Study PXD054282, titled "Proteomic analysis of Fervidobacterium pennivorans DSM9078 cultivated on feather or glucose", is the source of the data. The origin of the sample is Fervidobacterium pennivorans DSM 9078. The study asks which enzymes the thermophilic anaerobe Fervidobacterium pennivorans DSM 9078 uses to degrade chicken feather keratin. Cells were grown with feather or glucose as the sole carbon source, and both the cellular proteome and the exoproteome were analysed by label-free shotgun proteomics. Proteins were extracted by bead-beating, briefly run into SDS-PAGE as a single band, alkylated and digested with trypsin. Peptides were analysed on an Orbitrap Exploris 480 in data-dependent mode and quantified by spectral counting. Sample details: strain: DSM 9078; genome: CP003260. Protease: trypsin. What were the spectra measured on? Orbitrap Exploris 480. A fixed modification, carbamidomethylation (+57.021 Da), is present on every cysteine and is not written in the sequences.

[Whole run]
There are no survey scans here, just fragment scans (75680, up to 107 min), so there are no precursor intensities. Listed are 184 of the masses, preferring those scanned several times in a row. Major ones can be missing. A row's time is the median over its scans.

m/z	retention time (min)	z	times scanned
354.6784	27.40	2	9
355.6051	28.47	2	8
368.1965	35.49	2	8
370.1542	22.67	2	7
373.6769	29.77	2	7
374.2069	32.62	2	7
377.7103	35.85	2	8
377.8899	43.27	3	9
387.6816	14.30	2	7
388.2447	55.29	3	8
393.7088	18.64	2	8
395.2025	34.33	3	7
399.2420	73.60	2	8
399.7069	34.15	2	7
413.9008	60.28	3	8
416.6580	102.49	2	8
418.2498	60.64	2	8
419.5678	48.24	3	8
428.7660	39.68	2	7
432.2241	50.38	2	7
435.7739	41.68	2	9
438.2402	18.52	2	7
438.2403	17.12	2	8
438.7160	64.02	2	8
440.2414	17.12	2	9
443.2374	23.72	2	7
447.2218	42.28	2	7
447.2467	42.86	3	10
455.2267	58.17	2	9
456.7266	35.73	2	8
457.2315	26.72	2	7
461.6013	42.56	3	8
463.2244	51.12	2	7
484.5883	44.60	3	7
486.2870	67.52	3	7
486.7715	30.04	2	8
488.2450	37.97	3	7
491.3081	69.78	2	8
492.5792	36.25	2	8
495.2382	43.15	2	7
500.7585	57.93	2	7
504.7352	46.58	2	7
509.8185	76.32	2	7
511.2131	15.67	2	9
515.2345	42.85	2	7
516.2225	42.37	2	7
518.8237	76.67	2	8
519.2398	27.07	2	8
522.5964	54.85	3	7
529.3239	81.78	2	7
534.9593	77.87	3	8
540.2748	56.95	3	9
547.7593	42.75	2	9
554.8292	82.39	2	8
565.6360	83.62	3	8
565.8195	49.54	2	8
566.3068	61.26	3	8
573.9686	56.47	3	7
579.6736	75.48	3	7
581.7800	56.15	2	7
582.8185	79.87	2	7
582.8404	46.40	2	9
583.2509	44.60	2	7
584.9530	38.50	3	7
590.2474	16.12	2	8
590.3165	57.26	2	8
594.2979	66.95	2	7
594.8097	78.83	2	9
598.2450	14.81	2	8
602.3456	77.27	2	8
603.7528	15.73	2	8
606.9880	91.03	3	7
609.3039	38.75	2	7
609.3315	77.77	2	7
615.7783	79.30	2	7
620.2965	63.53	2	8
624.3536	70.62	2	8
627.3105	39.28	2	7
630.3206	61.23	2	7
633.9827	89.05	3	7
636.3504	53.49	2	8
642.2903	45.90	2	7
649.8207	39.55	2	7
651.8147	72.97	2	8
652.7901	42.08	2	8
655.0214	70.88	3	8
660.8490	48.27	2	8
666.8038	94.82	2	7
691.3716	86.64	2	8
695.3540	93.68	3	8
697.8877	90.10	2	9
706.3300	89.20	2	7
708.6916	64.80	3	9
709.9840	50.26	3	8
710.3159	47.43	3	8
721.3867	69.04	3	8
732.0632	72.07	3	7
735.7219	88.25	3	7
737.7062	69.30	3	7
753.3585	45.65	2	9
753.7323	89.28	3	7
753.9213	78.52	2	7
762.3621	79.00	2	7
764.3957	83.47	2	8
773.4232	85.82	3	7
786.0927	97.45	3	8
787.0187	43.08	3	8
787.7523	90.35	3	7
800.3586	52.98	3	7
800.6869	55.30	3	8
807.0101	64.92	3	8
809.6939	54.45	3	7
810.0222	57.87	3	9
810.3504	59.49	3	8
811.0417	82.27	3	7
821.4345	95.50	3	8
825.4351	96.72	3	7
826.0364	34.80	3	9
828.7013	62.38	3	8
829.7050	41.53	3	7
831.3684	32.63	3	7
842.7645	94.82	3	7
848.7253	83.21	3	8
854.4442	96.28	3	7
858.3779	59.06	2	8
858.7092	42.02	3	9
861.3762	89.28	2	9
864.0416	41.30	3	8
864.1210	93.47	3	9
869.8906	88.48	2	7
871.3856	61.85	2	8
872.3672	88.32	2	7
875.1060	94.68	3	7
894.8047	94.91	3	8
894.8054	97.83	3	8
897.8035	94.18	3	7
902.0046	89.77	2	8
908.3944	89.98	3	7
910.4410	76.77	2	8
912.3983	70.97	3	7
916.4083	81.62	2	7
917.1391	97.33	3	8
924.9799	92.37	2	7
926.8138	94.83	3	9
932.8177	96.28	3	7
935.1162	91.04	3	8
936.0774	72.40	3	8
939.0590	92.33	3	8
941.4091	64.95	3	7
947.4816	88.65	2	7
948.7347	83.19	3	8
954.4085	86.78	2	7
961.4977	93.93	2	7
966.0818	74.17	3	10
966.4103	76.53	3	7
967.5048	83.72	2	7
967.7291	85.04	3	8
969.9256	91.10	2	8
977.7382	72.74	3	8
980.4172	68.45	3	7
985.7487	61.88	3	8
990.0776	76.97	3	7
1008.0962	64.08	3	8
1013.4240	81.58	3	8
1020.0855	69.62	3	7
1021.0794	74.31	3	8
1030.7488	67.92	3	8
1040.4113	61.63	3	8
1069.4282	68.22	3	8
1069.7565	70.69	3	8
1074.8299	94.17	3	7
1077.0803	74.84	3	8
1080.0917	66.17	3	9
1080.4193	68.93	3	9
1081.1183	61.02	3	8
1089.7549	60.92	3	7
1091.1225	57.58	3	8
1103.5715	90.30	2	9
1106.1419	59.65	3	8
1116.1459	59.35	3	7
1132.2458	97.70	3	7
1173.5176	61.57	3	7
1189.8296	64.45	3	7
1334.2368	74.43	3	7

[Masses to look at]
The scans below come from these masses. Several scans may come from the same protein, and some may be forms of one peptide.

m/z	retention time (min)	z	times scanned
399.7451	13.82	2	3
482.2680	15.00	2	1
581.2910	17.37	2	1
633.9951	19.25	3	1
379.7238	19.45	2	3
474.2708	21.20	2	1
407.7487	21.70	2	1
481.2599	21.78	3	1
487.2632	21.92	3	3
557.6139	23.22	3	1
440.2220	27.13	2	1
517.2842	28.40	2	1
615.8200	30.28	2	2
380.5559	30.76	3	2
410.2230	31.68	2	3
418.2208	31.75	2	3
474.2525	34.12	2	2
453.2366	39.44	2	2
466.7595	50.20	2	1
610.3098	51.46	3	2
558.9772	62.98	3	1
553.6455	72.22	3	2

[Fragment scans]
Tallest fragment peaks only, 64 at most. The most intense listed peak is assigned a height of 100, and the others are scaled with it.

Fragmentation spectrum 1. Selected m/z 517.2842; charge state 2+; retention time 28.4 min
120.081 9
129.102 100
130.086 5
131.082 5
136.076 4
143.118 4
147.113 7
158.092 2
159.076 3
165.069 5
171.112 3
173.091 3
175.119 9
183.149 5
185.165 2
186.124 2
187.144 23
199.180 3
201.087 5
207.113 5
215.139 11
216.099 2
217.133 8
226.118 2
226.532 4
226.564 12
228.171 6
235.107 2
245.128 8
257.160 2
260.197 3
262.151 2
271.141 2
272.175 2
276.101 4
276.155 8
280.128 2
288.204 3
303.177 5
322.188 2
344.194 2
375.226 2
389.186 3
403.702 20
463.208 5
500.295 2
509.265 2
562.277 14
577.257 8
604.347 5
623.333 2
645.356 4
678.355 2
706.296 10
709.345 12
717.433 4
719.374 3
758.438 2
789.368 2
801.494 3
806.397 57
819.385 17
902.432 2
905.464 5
ID: KVPFVCGAR (very strong)
From: Pyridoxal 5'-phosphate synthase subunit PdxS (pdxS, H9UEX8)
Labelled peaks: 806.397 (y7); 403.702 (y7++); 562.277 (y5); 709.345 (y6); 120.081 (immonium F); 175.119 (y1); 228.171 (b2); 905.464 (y8); 303.177 (y3); 463.208 (y4); 344.194 (internal VPF); 789.368 (y7-NH3); 158.092 (y1-NH3)

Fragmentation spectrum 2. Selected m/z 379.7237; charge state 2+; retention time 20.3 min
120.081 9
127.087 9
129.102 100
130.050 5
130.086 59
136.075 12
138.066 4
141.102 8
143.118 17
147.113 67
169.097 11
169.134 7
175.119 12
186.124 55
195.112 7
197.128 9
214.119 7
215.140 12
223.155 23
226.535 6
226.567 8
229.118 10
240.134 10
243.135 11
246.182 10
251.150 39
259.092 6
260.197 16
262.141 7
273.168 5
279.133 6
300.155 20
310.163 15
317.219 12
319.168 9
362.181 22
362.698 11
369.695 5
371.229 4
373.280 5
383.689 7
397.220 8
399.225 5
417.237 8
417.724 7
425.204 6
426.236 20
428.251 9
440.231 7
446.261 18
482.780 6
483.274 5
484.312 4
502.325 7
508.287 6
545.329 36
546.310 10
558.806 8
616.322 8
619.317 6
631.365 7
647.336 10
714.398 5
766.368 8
ID: NVVEAVK (very strong)
From: Pyridoxal 5'-phosphate synthase subunit PdxS (pdxS, H9UEX8)
Labelled peaks: 129.102 (y1-H2O); 147.113 (y1); 130.086 (y1-NH3); 186.124 (a2); 545.329 (y5); 300.155 (internal VEA); 446.261 (y4); 317.219 (y3); 246.182 (y2); 428.251 (y4-H2O); 214.119 (b2); 425.204 (b4-NH3); 273.168 (y5++); 399.225 (internal VVEA)

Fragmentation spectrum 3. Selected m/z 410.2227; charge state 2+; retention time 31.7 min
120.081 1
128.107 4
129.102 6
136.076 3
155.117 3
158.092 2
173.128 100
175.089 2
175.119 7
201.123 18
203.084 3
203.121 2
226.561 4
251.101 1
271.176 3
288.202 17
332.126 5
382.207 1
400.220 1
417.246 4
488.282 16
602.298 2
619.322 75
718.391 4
ID: TVMAEIR (very strong)
From: Pyridoxal 5'-phosphate synthase subunit PdxS (pdxS, H9UEX8)
Labelled peaks: 173.128 (a2); 619.322 (y5); 201.123 (b2); 288.202 (y2); 488.282 (y4); 175.119 (y1); 332.126 (internal MAE); 417.246 (y3); 718.391 (y6); 271.176 (y2-NH3); 203.084 (internal MA); 158.092 (y1-NH3); 602.298 (y5-NH3); 175.089 (internal MA-CO); 400.220 (y3-NH3)

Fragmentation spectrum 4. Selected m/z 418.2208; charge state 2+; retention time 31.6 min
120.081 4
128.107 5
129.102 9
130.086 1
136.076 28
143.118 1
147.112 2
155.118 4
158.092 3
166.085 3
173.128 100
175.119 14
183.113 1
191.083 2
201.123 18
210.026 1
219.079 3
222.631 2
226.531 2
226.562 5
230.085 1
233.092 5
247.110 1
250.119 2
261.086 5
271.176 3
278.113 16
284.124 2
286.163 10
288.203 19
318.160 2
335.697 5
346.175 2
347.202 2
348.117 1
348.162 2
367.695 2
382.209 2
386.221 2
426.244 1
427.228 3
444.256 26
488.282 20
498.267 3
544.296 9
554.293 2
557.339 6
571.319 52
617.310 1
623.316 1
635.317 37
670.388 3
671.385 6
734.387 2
Compared with scan 3, the neutral mass is about 16.00 Da heavier. Shared peaks include scan 3's b2, y1, y2 and y4. Moved by the same mass: that scan's y5 to 635.317, y6 to 734.387.
ID: TVM[Oxidation]AEIR (very strong)
From: Pyridoxal 5'-phosphate synthase subunit PdxS (pdxS, H9UEX8)
Labelled peaks: 173.128 (a2); 571.319 (y5-CH4SO); 635.317 (y5); 488.282 (y4); 288.203 (y2); 201.123 (b2); 175.119 (y1); 286.163 (y5-CH4SO++); 335.697 (y6-CH4SO++); 271.176 (y2-NH3); 219.079 (internal M[Oxidation]A); 158.092 (y1-NH3); 670.388 (y6-CH4SO); 367.695 (y6++); 318.160 (y5++); 734.387 (y6); 386.221 (parent-CH4SO++); 191.083 (internal M[Oxidation]A-CO); 348.162 (b3); 183.113 (b2-H2O); 617.310 (y5-H2O); 247.110 (internal VM[Oxidation])

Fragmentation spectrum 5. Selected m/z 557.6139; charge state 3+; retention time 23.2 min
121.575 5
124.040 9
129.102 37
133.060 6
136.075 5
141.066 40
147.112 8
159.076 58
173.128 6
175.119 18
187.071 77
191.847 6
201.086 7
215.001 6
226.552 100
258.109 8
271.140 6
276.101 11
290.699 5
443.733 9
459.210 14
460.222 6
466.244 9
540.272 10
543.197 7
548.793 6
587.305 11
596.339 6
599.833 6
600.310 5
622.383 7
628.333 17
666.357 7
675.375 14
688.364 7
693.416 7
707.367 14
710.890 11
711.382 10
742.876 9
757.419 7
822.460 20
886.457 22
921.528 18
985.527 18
ID: GEAGTGNVVEAVKHM[Oxidation]R (very strong)
From: Pyridoxal 5'-phosphate synthase subunit PdxS (pdxS, H9UEX8)
Labelled peaks: 187.071 (b2); 159.076 (a2); 886.457 (y7); 822.460 (y7-CH4SO); 985.527 (y8); 921.528 (y8-CH4SO); 175.119 (y1); 628.333 (y11++); 707.367 (y13++); 459.210 (y3); 587.305 (y4); 443.733 (y7++); 258.109 (b3); 693.416 (y6-CH4SO); 201.086 (internal EA); 757.419 (y6); 622.383 (y5-CH4SO); 271.140 (internal GNV)

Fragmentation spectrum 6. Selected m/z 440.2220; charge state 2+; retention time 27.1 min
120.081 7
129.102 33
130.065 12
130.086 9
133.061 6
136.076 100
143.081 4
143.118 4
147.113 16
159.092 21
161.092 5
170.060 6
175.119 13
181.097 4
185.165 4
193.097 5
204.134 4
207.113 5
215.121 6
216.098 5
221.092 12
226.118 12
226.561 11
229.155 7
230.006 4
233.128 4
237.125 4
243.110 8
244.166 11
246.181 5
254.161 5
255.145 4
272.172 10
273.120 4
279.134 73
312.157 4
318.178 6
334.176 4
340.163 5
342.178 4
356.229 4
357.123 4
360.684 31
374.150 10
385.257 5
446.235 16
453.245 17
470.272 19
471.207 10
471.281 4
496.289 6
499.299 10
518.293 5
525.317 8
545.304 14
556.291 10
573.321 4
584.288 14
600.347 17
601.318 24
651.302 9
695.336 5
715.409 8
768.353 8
ID: KVQNMPY (strong)
From: Pyridoxal 5'-phosphate synthase subunit PdxS (pdxS, H9UEX8)
Labelled peaks: 136.076 (immonium Y); 279.134 (y2); 601.318 (b5); 470.272 (b4); 453.245 (b4-NH3); 584.288 (b5-NH3); 374.150 (internal QNM); 356.229 (b3); 573.321 (a5); 342.178 (internal VQN)

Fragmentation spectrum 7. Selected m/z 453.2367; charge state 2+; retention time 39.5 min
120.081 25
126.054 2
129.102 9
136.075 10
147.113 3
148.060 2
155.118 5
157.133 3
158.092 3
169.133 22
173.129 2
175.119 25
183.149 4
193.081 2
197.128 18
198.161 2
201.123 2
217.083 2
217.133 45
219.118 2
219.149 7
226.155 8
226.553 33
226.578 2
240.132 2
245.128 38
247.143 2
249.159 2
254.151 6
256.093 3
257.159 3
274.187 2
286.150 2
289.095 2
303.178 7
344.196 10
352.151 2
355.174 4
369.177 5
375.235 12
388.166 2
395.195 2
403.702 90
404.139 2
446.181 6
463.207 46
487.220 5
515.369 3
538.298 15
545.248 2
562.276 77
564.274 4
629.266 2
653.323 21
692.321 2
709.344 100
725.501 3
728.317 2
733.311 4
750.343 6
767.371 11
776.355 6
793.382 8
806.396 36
Relative to scan 1, this peptide measures about 128.10 Da lighter. Shared peaks include scan 1's y1, y3, y4, y5, y6, y7 and y7++.
ID: VPFVCGAR (very strong)
From: Pyridoxal 5'-phosphate synthase subunit PdxS (pdxS, H9UEX8)
Labelled peaks: 709.344 (y6); 403.702 (y7++); 562.276 (y5); 463.207 (y4); 217.133 (internal PF-CO); 245.128 (internal PF); 806.396 (y7); 120.081 (immonium F); 175.119 (y1); 169.133 (a2); 197.128 (b2); 344.196 (b3); 303.178 (y3); 219.149 (internal FV-CO); 446.181 (y4-NH3); 355.174 (y6++); 158.092 (y1-NH3); 289.095 (internal CGA); 692.321 (y6-NH3); 388.166 (internal VCGA); 545.248 (y5-NH3); 286.150 (y3-NH3); 247.143 (internal FV)

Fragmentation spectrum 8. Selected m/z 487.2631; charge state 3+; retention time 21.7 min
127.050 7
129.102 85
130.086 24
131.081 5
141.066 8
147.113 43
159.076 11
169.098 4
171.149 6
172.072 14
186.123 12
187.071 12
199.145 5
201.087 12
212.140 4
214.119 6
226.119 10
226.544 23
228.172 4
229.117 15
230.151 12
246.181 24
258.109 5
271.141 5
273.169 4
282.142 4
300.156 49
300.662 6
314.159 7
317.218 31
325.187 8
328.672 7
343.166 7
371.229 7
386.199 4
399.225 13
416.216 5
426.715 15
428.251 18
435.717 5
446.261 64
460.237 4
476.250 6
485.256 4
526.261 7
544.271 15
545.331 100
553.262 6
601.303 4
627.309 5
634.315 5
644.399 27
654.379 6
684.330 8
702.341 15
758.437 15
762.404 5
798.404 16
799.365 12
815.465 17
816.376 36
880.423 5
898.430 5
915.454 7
Relative to scan 2, the neutral mass is about 701.33 Da heavier. The peaks in common include scan 2's y1, y2, y3, y4, y5 and y5++. Moved by the same mass: scan 2's b2 to 915.454 (b10 here).
ID: TKGEAGTGNVVEAVK (very strong)
From: Pyridoxal 5'-phosphate synthase subunit PdxS (pdxS, H9UEX8)
Labelled peaks: 545.331 (y5); 129.102 (y1-H2O); 446.261 (y4); 300.156 (internal VEA); 147.113 (y1); 816.376 (b9); 317.218 (y3); 644.399 (y6); 246.181 (y2); 130.086 (y1-NH3); 428.251 (y4-H2O); 815.465 (y8); 544.271 (b6); 229.117 (internal VE); 702.341 (b8); 758.437 (y7); 172.072 (internal GN); 399.225 (y8-H2O++); 230.151 (b2); 187.071 (internal GE); 799.365 (b9-NH3); 201.087 (internal EA); 186.123 (internal KG); 159.076 (internal GT); 684.330 (b8-H2O); 141.066 (internal GT-H2O); 526.261 (b6-H2O); 343.166 (b8-NH3++); 915.454 (b10); 314.159 (b7-H2O++); 214.119 (internal NV); 171.149 (internal VV-CO); 627.309 (b7-H2O); 416.216 (b4); 898.430 (b10-NH3); 271.141 (internal GNV); 199.145 (internal VV); 131.081 (internal GT-CO); 258.109 (internal GEA); 228.172 (y2-H2O); 273.169 (y5++); 282.142 (internal VEA-H2O); 212.140 (b2-H2O)

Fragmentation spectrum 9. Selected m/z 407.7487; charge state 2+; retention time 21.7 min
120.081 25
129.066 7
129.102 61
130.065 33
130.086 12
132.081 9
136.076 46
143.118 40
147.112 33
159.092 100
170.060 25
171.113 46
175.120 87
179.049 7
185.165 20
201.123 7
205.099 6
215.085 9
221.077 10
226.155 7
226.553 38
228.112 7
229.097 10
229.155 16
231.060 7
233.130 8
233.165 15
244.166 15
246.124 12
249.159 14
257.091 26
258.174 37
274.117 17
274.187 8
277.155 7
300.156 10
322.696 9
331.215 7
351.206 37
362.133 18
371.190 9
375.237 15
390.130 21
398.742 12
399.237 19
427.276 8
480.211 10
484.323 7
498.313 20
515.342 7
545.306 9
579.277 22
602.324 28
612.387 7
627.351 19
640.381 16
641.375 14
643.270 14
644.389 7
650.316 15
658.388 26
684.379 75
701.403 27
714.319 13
ID: LGEALRR (very strong)
From: Pyridoxal 5'-phosphate synthase subunit PdxS (pdxS, H9UEX8)
Labelled peaks: 175.120 (y1); 684.379 (y6-NH3); 171.113 (b2); 143.118 (a2); 258.174 (y4++); 351.206 (y6++); 701.403 (y6); 498.313 (y4-NH3); 399.237 (parent-NH3++); 627.351 (y5-NH3); 640.381 (b6); 398.742 (parent-H2O++); 300.156 (b3); 322.696 (y5++); 371.190 (b4); 427.276 (y3-NH3); 612.387 (a6); 644.389 (y5); 331.215 (y2); 515.342 (y4)

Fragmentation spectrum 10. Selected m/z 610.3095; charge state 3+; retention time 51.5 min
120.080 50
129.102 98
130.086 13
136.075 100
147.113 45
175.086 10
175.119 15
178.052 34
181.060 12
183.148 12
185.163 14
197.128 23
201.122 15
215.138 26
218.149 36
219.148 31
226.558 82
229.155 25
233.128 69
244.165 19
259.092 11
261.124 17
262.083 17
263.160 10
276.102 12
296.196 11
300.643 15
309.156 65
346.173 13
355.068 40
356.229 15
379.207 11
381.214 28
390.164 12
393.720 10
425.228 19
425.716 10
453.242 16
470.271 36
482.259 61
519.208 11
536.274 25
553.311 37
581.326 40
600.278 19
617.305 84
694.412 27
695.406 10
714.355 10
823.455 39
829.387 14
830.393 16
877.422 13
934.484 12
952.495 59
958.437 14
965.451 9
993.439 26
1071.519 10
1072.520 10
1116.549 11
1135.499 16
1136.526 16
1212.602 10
ID: KVQNM[Oxidation]PYEEIVTYAK (very strong)
From: Pyridoxal 5'-phosphate synthase subunit PdxS (pdxS, H9UEX8)
Labelled peaks: 136.075 (immonium Y); 129.102 (y1-H2O); 617.305 (b5); 233.128 (internal PY-CO); 309.156 (b5++); 482.259 (y4); 952.495 (y8); 147.113 (y1); 581.326 (y5); 823.455 (y7); 553.311 (b5-CH4SO); 218.149 (y2); 470.271 (b4); 381.214 (y3); 694.412 (y6); 600.278 (b5-NH3); 261.124 (internal PY); 262.083 (internal NM[Oxidation]); 453.242 (b4-NH3); 1135.499 (b9); 201.122 (y2-NH3); 300.643 (b5-NH3++); 356.229 (b3); 130.086 (y1-NH3); 877.422 (b7); 390.164 (internal PYE); 934.484 (y8-H2O); 259.092 (internal EE); 519.208 (internal PYEE); 1212.602 (y10); 714.355 (b6)

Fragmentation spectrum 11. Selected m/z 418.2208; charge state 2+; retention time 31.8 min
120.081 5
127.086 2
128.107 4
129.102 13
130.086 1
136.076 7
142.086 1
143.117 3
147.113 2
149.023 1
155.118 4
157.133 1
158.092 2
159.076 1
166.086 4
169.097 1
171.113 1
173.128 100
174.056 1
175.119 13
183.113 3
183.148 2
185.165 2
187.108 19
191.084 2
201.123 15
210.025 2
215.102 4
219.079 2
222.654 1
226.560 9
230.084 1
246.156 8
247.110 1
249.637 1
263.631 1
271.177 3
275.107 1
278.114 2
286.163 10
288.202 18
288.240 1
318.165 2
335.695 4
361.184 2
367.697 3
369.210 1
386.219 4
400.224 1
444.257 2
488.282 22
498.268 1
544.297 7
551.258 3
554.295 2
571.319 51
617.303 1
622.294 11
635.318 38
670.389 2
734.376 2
Same precursor as scan 4 and at about the same time. Recurring here: scan 4's b2, y1, y2, y4, y5, y5++ and y6++.
ID: TVM[Oxidation]AEIR (very strong)
From: Pyridoxal 5'-phosphate synthase subunit PdxS (pdxS, H9UEX8)
Labelled peaks: 173.128 (a2); 571.319 (y5-CH4SO); 635.318 (y5); 488.282 (y4); 288.202 (y2); 201.123 (b2); 175.119 (y1); 286.163 (y5-CH4SO++); 335.695 (y6-CH4SO++); 386.219 (parent-CH4SO++); 271.177 (y2-NH3); 183.113 (b2-H2O); 367.697 (y6++); 158.092 (y1-NH3); 219.079 (internal M[Oxidation]A); 670.389 (y6-CH4SO); 318.165 (y5++); 191.084 (internal M[Oxidation]A-CO); 247.110 (internal VM[Oxidation]); 617.303 (y5-H2O)

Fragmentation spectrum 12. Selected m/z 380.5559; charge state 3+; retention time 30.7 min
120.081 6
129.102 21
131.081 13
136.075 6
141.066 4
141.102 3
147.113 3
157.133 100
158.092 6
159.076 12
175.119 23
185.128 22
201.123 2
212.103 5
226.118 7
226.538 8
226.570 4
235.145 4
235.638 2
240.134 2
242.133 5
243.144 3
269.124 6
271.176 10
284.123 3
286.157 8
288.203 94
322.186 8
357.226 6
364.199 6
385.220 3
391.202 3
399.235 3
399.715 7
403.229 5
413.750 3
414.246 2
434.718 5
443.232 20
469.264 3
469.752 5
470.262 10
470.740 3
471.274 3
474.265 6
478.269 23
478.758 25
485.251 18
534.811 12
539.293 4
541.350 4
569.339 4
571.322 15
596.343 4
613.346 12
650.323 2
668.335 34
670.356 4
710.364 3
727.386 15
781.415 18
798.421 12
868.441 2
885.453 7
ID: ALERVPADIR (very strong)
From: Pyridoxal 5'-phosphate synthase subunit PdxS (pdxS, H9UEX8)
Labelled peaks: 157.133 (a2); 288.203 (y2); 175.119 (y1); 478.269 (y8++); 185.128 (b2); 571.322 (y5); 534.811 (y9++); 271.176 (y2-NH3); 474.265 (y4); 158.092 (y1-NH3); 469.752 (y8-NH3++); 403.229 (y3); 569.339 (b5); 284.123 (internal PAD); 413.750 (y7++); 399.235 (internal LER); 385.220 (y3-H2O); 469.264 (y8-H2O++); 235.638 (b4++)

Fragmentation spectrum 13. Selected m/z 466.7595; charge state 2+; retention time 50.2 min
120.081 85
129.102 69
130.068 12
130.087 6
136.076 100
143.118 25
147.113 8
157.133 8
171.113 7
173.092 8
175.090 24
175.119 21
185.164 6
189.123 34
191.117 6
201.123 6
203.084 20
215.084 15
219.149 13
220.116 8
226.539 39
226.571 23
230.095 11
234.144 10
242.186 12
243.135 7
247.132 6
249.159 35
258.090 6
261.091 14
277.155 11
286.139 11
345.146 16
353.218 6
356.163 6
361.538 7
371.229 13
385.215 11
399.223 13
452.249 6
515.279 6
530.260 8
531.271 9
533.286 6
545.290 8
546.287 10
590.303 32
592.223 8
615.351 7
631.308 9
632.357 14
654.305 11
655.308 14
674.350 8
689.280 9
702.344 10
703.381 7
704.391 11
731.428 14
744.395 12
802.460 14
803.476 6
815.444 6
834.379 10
ID: IKEIMEAV (moderate)
From: Pyridoxal 5'-phosphate synthase subunit PdxS (pdxS, H9UEX8), if the peptide is right
Labelled peaks: 189.123 (y2); 371.229 (b3); 744.395 (b6); 242.186 (b2); 234.144 (b4-NH3++); 615.351 (b5); 171.113 (y2-H2O); 353.218 (b3-H2O)

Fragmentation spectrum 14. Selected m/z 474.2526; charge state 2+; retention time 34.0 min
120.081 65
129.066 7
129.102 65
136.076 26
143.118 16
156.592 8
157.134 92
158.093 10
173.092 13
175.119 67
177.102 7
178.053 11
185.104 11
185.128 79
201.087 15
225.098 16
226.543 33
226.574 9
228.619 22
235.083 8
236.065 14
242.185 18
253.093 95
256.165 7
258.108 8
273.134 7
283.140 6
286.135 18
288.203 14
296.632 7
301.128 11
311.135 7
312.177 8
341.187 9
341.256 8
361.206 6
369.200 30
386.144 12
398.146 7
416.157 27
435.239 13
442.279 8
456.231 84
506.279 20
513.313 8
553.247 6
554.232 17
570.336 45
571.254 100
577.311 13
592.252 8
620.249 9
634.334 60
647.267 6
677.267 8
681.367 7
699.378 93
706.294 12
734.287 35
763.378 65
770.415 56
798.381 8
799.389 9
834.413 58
ID: IAEGAAM[Oxidation]IR (very strong)
From: Pyridoxal 5'-phosphate synthase subunit PdxS (pdxS, H9UEX8)
Labelled peaks: 699.378 (y7-CH4SO); 157.134 (a2); 185.128 (b2); 175.119 (y1); 763.378 (y7); 634.334 (y6); 834.413 (y8); 770.415 (y8-CH4SO); 570.336 (y6-CH4SO); 506.279 (y4); 288.203 (y2); 435.239 (y3); 577.311 (y5); 158.093 (y1-NH3); 258.108 (internal AEG); 442.279 (y4-CH4SO); 513.313 (y5-CH4SO)

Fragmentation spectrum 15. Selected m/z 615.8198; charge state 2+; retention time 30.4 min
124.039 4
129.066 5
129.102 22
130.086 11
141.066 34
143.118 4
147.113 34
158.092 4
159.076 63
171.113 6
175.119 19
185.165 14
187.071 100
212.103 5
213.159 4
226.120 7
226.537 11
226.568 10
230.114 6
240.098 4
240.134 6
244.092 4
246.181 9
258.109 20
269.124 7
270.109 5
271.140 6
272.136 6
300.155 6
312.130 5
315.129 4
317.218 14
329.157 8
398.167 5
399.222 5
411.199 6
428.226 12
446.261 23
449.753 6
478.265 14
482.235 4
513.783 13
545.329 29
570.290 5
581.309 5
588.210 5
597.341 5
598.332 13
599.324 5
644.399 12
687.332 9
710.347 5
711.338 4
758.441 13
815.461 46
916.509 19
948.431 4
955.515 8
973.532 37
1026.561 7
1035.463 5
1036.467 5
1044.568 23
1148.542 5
Against scan 8, the neutral mass is about 229.14 Da lighter. The peaks in common include that scan's y1, y2, y3, y4, y5, y6, y7 and y8. Moved by the same mass: that scan's b4 to 187.071 (b2 here), b6 to 315.129 (b4 here).
ID: GEAGTGNVVEAVK (very strong)
From: Pyridoxal 5'-phosphate synthase subunit PdxS (pdxS, H9UEX8)
Labelled peaks: 187.071 (b2); 159.076 (a2); 815.461 (y8); 973.532 (y10); 147.113 (y1); 545.329 (y5); 446.261 (y4); 1044.568 (y11); 129.102 (y1-H2O); 258.109 (b3); 916.509 (y9); 478.265 (y10-H2O++); 317.218 (y3); 513.783 (y11-H2O++); 758.441 (y7); 644.399 (y6); 130.086 (y1-NH3); 246.181 (y2); 955.515 (y10-H2O); 1026.561 (y11-H2O); 230.114 (a3); 271.140 (internal GNV); 300.155 (internal VEA); 449.753 (y9-H2O++); 171.113 (internal AV); 129.066 (internal AG); 399.222 (internal VVEA); 398.167 (b5-H2O); 315.129 (b4); 143.118 (internal AV-CO); 240.098 (b3-H2O)

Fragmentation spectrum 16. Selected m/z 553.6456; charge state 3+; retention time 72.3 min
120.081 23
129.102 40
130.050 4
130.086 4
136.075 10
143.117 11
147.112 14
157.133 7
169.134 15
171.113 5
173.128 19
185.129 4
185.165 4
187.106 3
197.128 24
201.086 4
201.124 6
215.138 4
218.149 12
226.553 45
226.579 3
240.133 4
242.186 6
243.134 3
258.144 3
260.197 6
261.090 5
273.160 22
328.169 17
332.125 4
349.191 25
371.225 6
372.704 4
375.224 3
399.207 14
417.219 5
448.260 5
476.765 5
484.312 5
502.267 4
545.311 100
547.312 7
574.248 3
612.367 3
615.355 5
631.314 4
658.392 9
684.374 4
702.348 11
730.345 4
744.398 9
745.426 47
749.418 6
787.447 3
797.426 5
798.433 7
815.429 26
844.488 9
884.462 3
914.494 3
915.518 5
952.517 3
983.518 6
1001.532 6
ID: IKEIMEAVSIPVMAK (very strong)
From: Pyridoxal 5'-phosphate synthase subunit PdxS (pdxS, H9UEX8)
Labelled peaks: 545.311 (y5); 745.426 (y7); 129.102 (y1-H2O); 815.429 (b7); 349.191 (y3); 197.128 (internal PV); 273.160 (y5++); 328.169 (internal PVM); 169.134 (internal PV-CO); 147.112 (y1); 399.207 (internal PVMA); 218.149 (y2); 143.117 (internal AV-CO); 744.398 (b6); 658.392 (y6); 844.488 (y8); 983.518 (b9-H2O); 242.186 (b2); 371.225 (b3); 1001.532 (b9); 201.124 (y2-NH3); 915.518 (y9); 171.113 (internal AV); 261.090 (internal ME); 615.355 (b5); 448.260 (y4); 484.312 (b4); 797.426 (b7-H2O); 372.704 (b6++); 215.138 (internal EI-CO); 130.086 (y1-NH3); 240.133 (internal KE-H2O); 332.125 (internal MEA); 502.267 (internal KEIM); 201.086 (internal EA); 187.106 (internal VS); 243.134 (internal EI); 258.144 (internal KE); 914.494 (b8)

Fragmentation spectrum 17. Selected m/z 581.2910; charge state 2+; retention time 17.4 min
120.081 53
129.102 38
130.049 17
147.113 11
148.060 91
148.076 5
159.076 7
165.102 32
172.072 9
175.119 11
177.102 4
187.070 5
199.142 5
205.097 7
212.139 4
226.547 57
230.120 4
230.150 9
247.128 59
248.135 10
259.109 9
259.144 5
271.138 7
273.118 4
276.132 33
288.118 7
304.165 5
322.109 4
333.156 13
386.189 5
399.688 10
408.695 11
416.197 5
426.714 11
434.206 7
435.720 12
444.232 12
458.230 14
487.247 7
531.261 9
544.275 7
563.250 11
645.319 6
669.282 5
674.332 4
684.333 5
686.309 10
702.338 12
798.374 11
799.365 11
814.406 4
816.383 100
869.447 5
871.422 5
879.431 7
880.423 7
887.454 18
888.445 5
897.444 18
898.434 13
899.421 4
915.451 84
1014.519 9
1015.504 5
Relative to scan 8, this peptide measures about 298.20 Da lighter. Recurring here: scan 8's b2, b6, b8, b9 and b10. Shifted by that mass: that scan's y4 to 148.060 (y1 here), y5 to 247.128 (y2 here).
ID: TKGEAGTGNVVE (very strong)
From: Pyridoxal 5'-phosphate synthase subunit PdxS (pdxS, H9UEX8)
Labelled peaks: 816.383 (b9); 148.060 (y1); 915.451 (b10); 247.128 (y2); 887.454 (a10); 897.444 (b10-H2O); 130.049 (y1-H2O); 458.230 (b10++); 702.338 (b8); 408.695 (b9++); 798.374 (b9-H2O); 399.688 (b9-H2O++); 1014.519 (b11); 230.150 (b2); 172.072 (internal GN); 271.138 (internal GNV); 487.247 (b5); 544.275 (b6); 159.076 (internal GT); 645.319 (b7); 187.070 (internal GE); 684.333 (b8-H2O); 199.142 (internal VV); 273.118 (internal TGN); 212.139 (b2-H2O)

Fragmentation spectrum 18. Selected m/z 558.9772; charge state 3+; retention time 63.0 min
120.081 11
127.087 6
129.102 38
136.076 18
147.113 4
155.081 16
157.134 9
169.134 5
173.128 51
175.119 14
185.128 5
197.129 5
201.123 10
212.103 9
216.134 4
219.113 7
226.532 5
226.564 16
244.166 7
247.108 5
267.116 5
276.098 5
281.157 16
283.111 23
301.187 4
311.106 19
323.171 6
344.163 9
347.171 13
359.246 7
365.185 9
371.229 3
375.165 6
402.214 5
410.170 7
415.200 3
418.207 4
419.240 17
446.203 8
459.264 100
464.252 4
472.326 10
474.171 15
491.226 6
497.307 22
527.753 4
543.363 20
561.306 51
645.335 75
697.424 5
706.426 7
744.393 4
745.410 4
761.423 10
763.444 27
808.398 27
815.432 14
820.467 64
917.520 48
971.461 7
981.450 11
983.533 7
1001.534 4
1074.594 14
Compared with scan 16, the neutral mass is about 15.99 Da heavier. Shared peaks include that scan's b3, b6, b7, b9 and y1. Moved by the same mass, divided by the ion's charge: that scan's y3 to 365.185, y4 to 464.252, y5 to 561.306, y5++ to 281.157, y7 to 761.423.
ID: IKEIMEAVSIPVM[Oxidation]AK (strong)
From: Pyridoxal 5'-phosphate synthase subunit PdxS (pdxS, H9UEX8)
Labelled peaks: 561.306 (y5); 129.102 (y1-H2O); 497.307 (y5-CH4SO); 281.157 (y5++); 815.432 (b7); 761.423 (y7); 201.123 (y2-NH3); 365.185 (y3); 697.424 (y7-CH4SO); 147.113 (y1); 1001.534 (b9); 301.187 (y3-CH4SO); 744.393 (b6); 464.252 (y4); 371.229 (b3)
Probable co-eluting peptide: M[Oxidation]YYPEPFR (2+), giving 175.119 (y1); 311.106 (b2); 419.240 (y3); 474.171 (b3); 645.335 (y5); 808.398 (y6); 971.461 (y7)

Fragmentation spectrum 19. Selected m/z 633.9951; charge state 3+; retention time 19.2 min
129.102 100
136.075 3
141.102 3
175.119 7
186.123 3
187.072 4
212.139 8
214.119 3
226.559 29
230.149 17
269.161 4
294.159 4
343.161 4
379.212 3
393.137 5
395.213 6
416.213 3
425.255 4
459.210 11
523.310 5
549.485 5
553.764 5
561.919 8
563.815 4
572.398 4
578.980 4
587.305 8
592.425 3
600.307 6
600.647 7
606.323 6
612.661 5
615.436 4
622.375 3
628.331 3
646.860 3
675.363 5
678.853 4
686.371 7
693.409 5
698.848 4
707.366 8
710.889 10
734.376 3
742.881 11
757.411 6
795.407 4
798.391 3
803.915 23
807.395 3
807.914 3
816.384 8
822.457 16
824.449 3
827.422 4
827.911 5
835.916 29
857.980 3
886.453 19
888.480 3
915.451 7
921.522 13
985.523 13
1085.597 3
Against scan 5, the neutral mass is about 229.14 Da heavier. Recurring here: that scan's y1, y3, y4, y6, y7, y8, y11++ and y13++. Shifted by that mass: that scan's b2 to 416.213 (b4 here).
ID: TKGEAGTGNVVEAVKHM[Oxidation]R (very strong)
From: Pyridoxal 5'-phosphate synthase subunit PdxS (pdxS, H9UEX8)
Labelled peaks: 835.916 (y16++); 803.915 (y16-CH4SO++); 886.453 (y7); 230.149 (b2); 822.457 (y7-CH4SO); 985.523 (y8); 921.522 (y8-CH4SO); 742.881 (y14++); 459.210 (y3); 710.889 (y14-CH4SO++); 707.366 (y13++); 816.384 (b9); 212.139 (b2-H2O); 587.305 (y4); 915.451 (b10); 600.647 (y17+++ isotope); 175.119 (y1); 686.371 (y5); 757.411 (y6); 600.307 (y17+++); 395.213 (y3-CH4SO); 693.409 (y6-CH4SO); 612.661 (parent-CH4SO+++); 675.363 (y13-CH4SO++); 523.310 (y4-CH4SO); 698.848 (y13-NH3++); 294.159 (y4++); 343.161 (b8-NH3++); 678.853 (y12++); 269.161 (b3-H2O); 379.212 (y6++); 622.375 (y5-CH4SO); 628.331 (y11++); 416.213 (b4); 807.395 (y15++); 798.391 (y15-H2O++); 734.376 (y14-NH3++)

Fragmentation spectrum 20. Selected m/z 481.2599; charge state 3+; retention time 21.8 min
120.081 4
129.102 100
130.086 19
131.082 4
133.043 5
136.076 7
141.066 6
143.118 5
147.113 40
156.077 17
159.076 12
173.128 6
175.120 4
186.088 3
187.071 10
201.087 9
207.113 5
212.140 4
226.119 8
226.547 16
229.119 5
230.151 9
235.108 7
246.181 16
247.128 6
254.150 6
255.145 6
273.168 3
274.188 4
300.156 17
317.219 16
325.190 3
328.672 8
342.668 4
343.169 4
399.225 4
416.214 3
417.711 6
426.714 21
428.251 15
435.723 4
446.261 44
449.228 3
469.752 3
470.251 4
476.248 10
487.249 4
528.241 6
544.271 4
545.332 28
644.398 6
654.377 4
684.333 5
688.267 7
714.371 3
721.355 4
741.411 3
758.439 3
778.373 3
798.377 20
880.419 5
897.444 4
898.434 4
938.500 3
Against scan 8, this peptide measures about 18.01 Da lighter. The peaks in common include scan 8's y1, y2, y3, y4, y5, y5++, y6 and y7. Moved by the same mass: scan 8's b8 to 684.333, b9 to 798.377, b10 to 897.444.
ID: TKGEAGT[Dehydrated]GNVVEAVK (strong)
From: Pyridoxal 5'-phosphate synthase subunit PdxS (pdxS, H9UEX8)
Labelled peaks: 129.102 (y1-H2O); 446.261 (y4); 147.113 (y1); 545.332 (y5); 798.377 (b9); 130.086 (y1-NH3); 300.156 (internal VEA); 317.219 (y3); 246.181 (y2); 428.251 (y4-H2O); 159.076 (internal GE-CO); 187.071 (internal GE); 201.087 (internal EA); 230.151 (b2); 141.066 (internal GT[Dehydrated]); 644.398 (y6); 229.119 (internal VE); 880.419 (b10-NH3); 684.333 (b8); 487.249 (b5); 342.668 (b8++); 399.225 (y8-H2O++); 897.444 (b10); 544.271 (b6); 212.140 (b2-H2O); 758.439 (y7); 469.752 (y10-NH3++); 449.228 (b10++); 741.411 (y7-NH3); 416.214 (b4); 938.500 (y10-NH3); 273.168 (y5++)

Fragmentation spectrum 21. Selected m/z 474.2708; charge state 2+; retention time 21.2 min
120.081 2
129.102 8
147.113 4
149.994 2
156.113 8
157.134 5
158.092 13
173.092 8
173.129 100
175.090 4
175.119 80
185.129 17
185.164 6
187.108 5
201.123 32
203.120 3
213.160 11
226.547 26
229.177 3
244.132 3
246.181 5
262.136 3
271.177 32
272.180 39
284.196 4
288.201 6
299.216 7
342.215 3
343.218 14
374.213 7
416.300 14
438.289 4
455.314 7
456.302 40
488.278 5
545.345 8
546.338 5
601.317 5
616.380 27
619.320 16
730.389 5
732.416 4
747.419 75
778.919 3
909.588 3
Against scan 3, this peptide measures about 128.10 Da heavier. Shared peaks include scan 3's b2. Shifted by that mass: that scan's y2 to 416.300 (y3 here), y3 to 545.345 (y4 here), y4 to 616.380 (y5 here), y5 to 747.419 (y6 here).
ID: TVMAEIRK (strong)
From: Pyridoxal 5'-phosphate synthase subunit PdxS (pdxS, H9UEX8)
Labelled peaks: 173.129 (a2); 747.419 (y6); 201.123 (b2); 616.380 (y5); 416.300 (y3); 545.345 (y4); 129.102 (y1-H2O); 374.213 (y6++); 730.389 (y6-NH3); 147.113 (y1)

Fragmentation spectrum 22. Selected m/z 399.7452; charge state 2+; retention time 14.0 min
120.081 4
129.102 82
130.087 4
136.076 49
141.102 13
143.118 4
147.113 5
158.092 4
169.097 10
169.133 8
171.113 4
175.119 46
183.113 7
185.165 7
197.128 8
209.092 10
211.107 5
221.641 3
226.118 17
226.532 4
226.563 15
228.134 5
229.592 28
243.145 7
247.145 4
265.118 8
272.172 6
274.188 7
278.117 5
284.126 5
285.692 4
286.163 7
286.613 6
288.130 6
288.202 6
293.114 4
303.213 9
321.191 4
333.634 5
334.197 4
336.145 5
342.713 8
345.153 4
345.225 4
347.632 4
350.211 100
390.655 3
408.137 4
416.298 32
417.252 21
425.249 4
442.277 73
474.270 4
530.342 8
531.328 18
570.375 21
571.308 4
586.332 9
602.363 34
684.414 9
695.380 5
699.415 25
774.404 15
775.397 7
ID: VPADIRK (very strong)
From: Pyridoxal 5'-phosphate synthase subunit PdxS (pdxS, H9UEX8)
Labelled peaks: 350.211 (y6++); 129.102 (y1-H2O); 602.363 (y5); 416.298 (y3); 699.415 (y6); 531.328 (y4); 303.213 (y2); 169.133 (a2); 197.128 (b2); 147.113 (y1); 284.126 (internal PAD); 130.087 (y1-NH3)

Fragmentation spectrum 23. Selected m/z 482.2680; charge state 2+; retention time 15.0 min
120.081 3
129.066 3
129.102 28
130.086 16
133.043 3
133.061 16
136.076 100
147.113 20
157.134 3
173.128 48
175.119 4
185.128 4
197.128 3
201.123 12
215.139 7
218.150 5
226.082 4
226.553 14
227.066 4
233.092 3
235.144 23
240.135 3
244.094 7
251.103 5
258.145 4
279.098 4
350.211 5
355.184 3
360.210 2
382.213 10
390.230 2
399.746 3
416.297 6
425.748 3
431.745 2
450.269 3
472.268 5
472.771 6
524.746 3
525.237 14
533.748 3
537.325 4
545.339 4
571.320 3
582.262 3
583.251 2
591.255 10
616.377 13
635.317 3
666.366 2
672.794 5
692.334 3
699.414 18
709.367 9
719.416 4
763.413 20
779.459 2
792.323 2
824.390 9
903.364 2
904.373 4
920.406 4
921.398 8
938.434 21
Against scan 21, this peptide measures about 15.99 Da heavier. The peaks in common include scan 21's b2, y1, y3, y4 and y5. Shifted by that mass, divided by the ion's charge: scan 21's y6 to 763.413, y6++ to 382.213.
ID: TVM[Oxidation]AEIRK (very strong)
From: Pyridoxal 5'-phosphate synthase subunit PdxS (pdxS, H9UEX8)
Labelled peaks: 173.128 (a2); 129.102 (y1-H2O); 147.113 (y1); 763.413 (y6); 699.414 (y6-CH4SO); 130.086 (y1-NH3); 616.377 (y5); 201.123 (b2); 382.213 (y6++); 416.297 (y3); 350.211 (y6-CH4SO++); 545.339 (y4); 450.269 (parent-CH4SO++); 399.746 (y7-CH4SO++); 431.745 (y7++)

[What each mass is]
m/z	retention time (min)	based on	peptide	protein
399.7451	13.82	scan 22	VPADIRK	pdxS
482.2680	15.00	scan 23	TVM[Oxidation]AEIRK	pdxS
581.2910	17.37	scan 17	TKGEAGTGNVVE	pdxS
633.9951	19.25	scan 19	TKGEAGTGNVVEAVKHM[Oxidation]R	pdxS
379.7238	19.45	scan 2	NVVEAVK	pdxS
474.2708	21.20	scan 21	TVMAEIRK	pdxS
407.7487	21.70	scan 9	LGEALRR	pdxS
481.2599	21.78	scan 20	TKGEAGT[Dehydrated]GNVVEAVK	pdxS
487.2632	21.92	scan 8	TKGEAGTGNVVEAVK	pdxS
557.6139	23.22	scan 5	GEAGTGNVVEAVKHM[Oxidation]R	pdxS
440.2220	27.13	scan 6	KVQNMPY	pdxS
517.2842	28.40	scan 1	KVPFVCGAR	pdxS
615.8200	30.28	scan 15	GEAGTGNVVEAVK	pdxS
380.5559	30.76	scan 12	ALERVPADIR	pdxS
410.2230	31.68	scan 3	TVMAEIR	pdxS
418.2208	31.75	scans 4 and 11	TVM[Oxidation]AEIR	pdxS
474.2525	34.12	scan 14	IAEGAAM[Oxidation]IR	pdxS
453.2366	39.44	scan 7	VPFVCGAR	pdxS
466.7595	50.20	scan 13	IKEIMEAV (uncertain)	pdxS, if the peptide is right
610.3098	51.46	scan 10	KVQNM[Oxidation]PYEEIVTYAK	pdxS
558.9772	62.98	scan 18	IKEIMEAVSIPVM[Oxidation]AK	pdxS
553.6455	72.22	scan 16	IKEIMEAVSIPVMAK	pdxS

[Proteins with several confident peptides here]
- Scans 1, 2, 3, 4, 5, 6, 7, 8, 9, 10, 11, 12, 14, 15, 16, 17, 18, 19, 20, 21, 22 and 23: 17 peptides of Pyridoxal 5'-phosphate synthase subunit PdxS (pdxS, H9UEX8). These scans cover residues 43-53, 66-80, 121-129 and 131-186 of its 291 residues. Scan 13 may belong here too.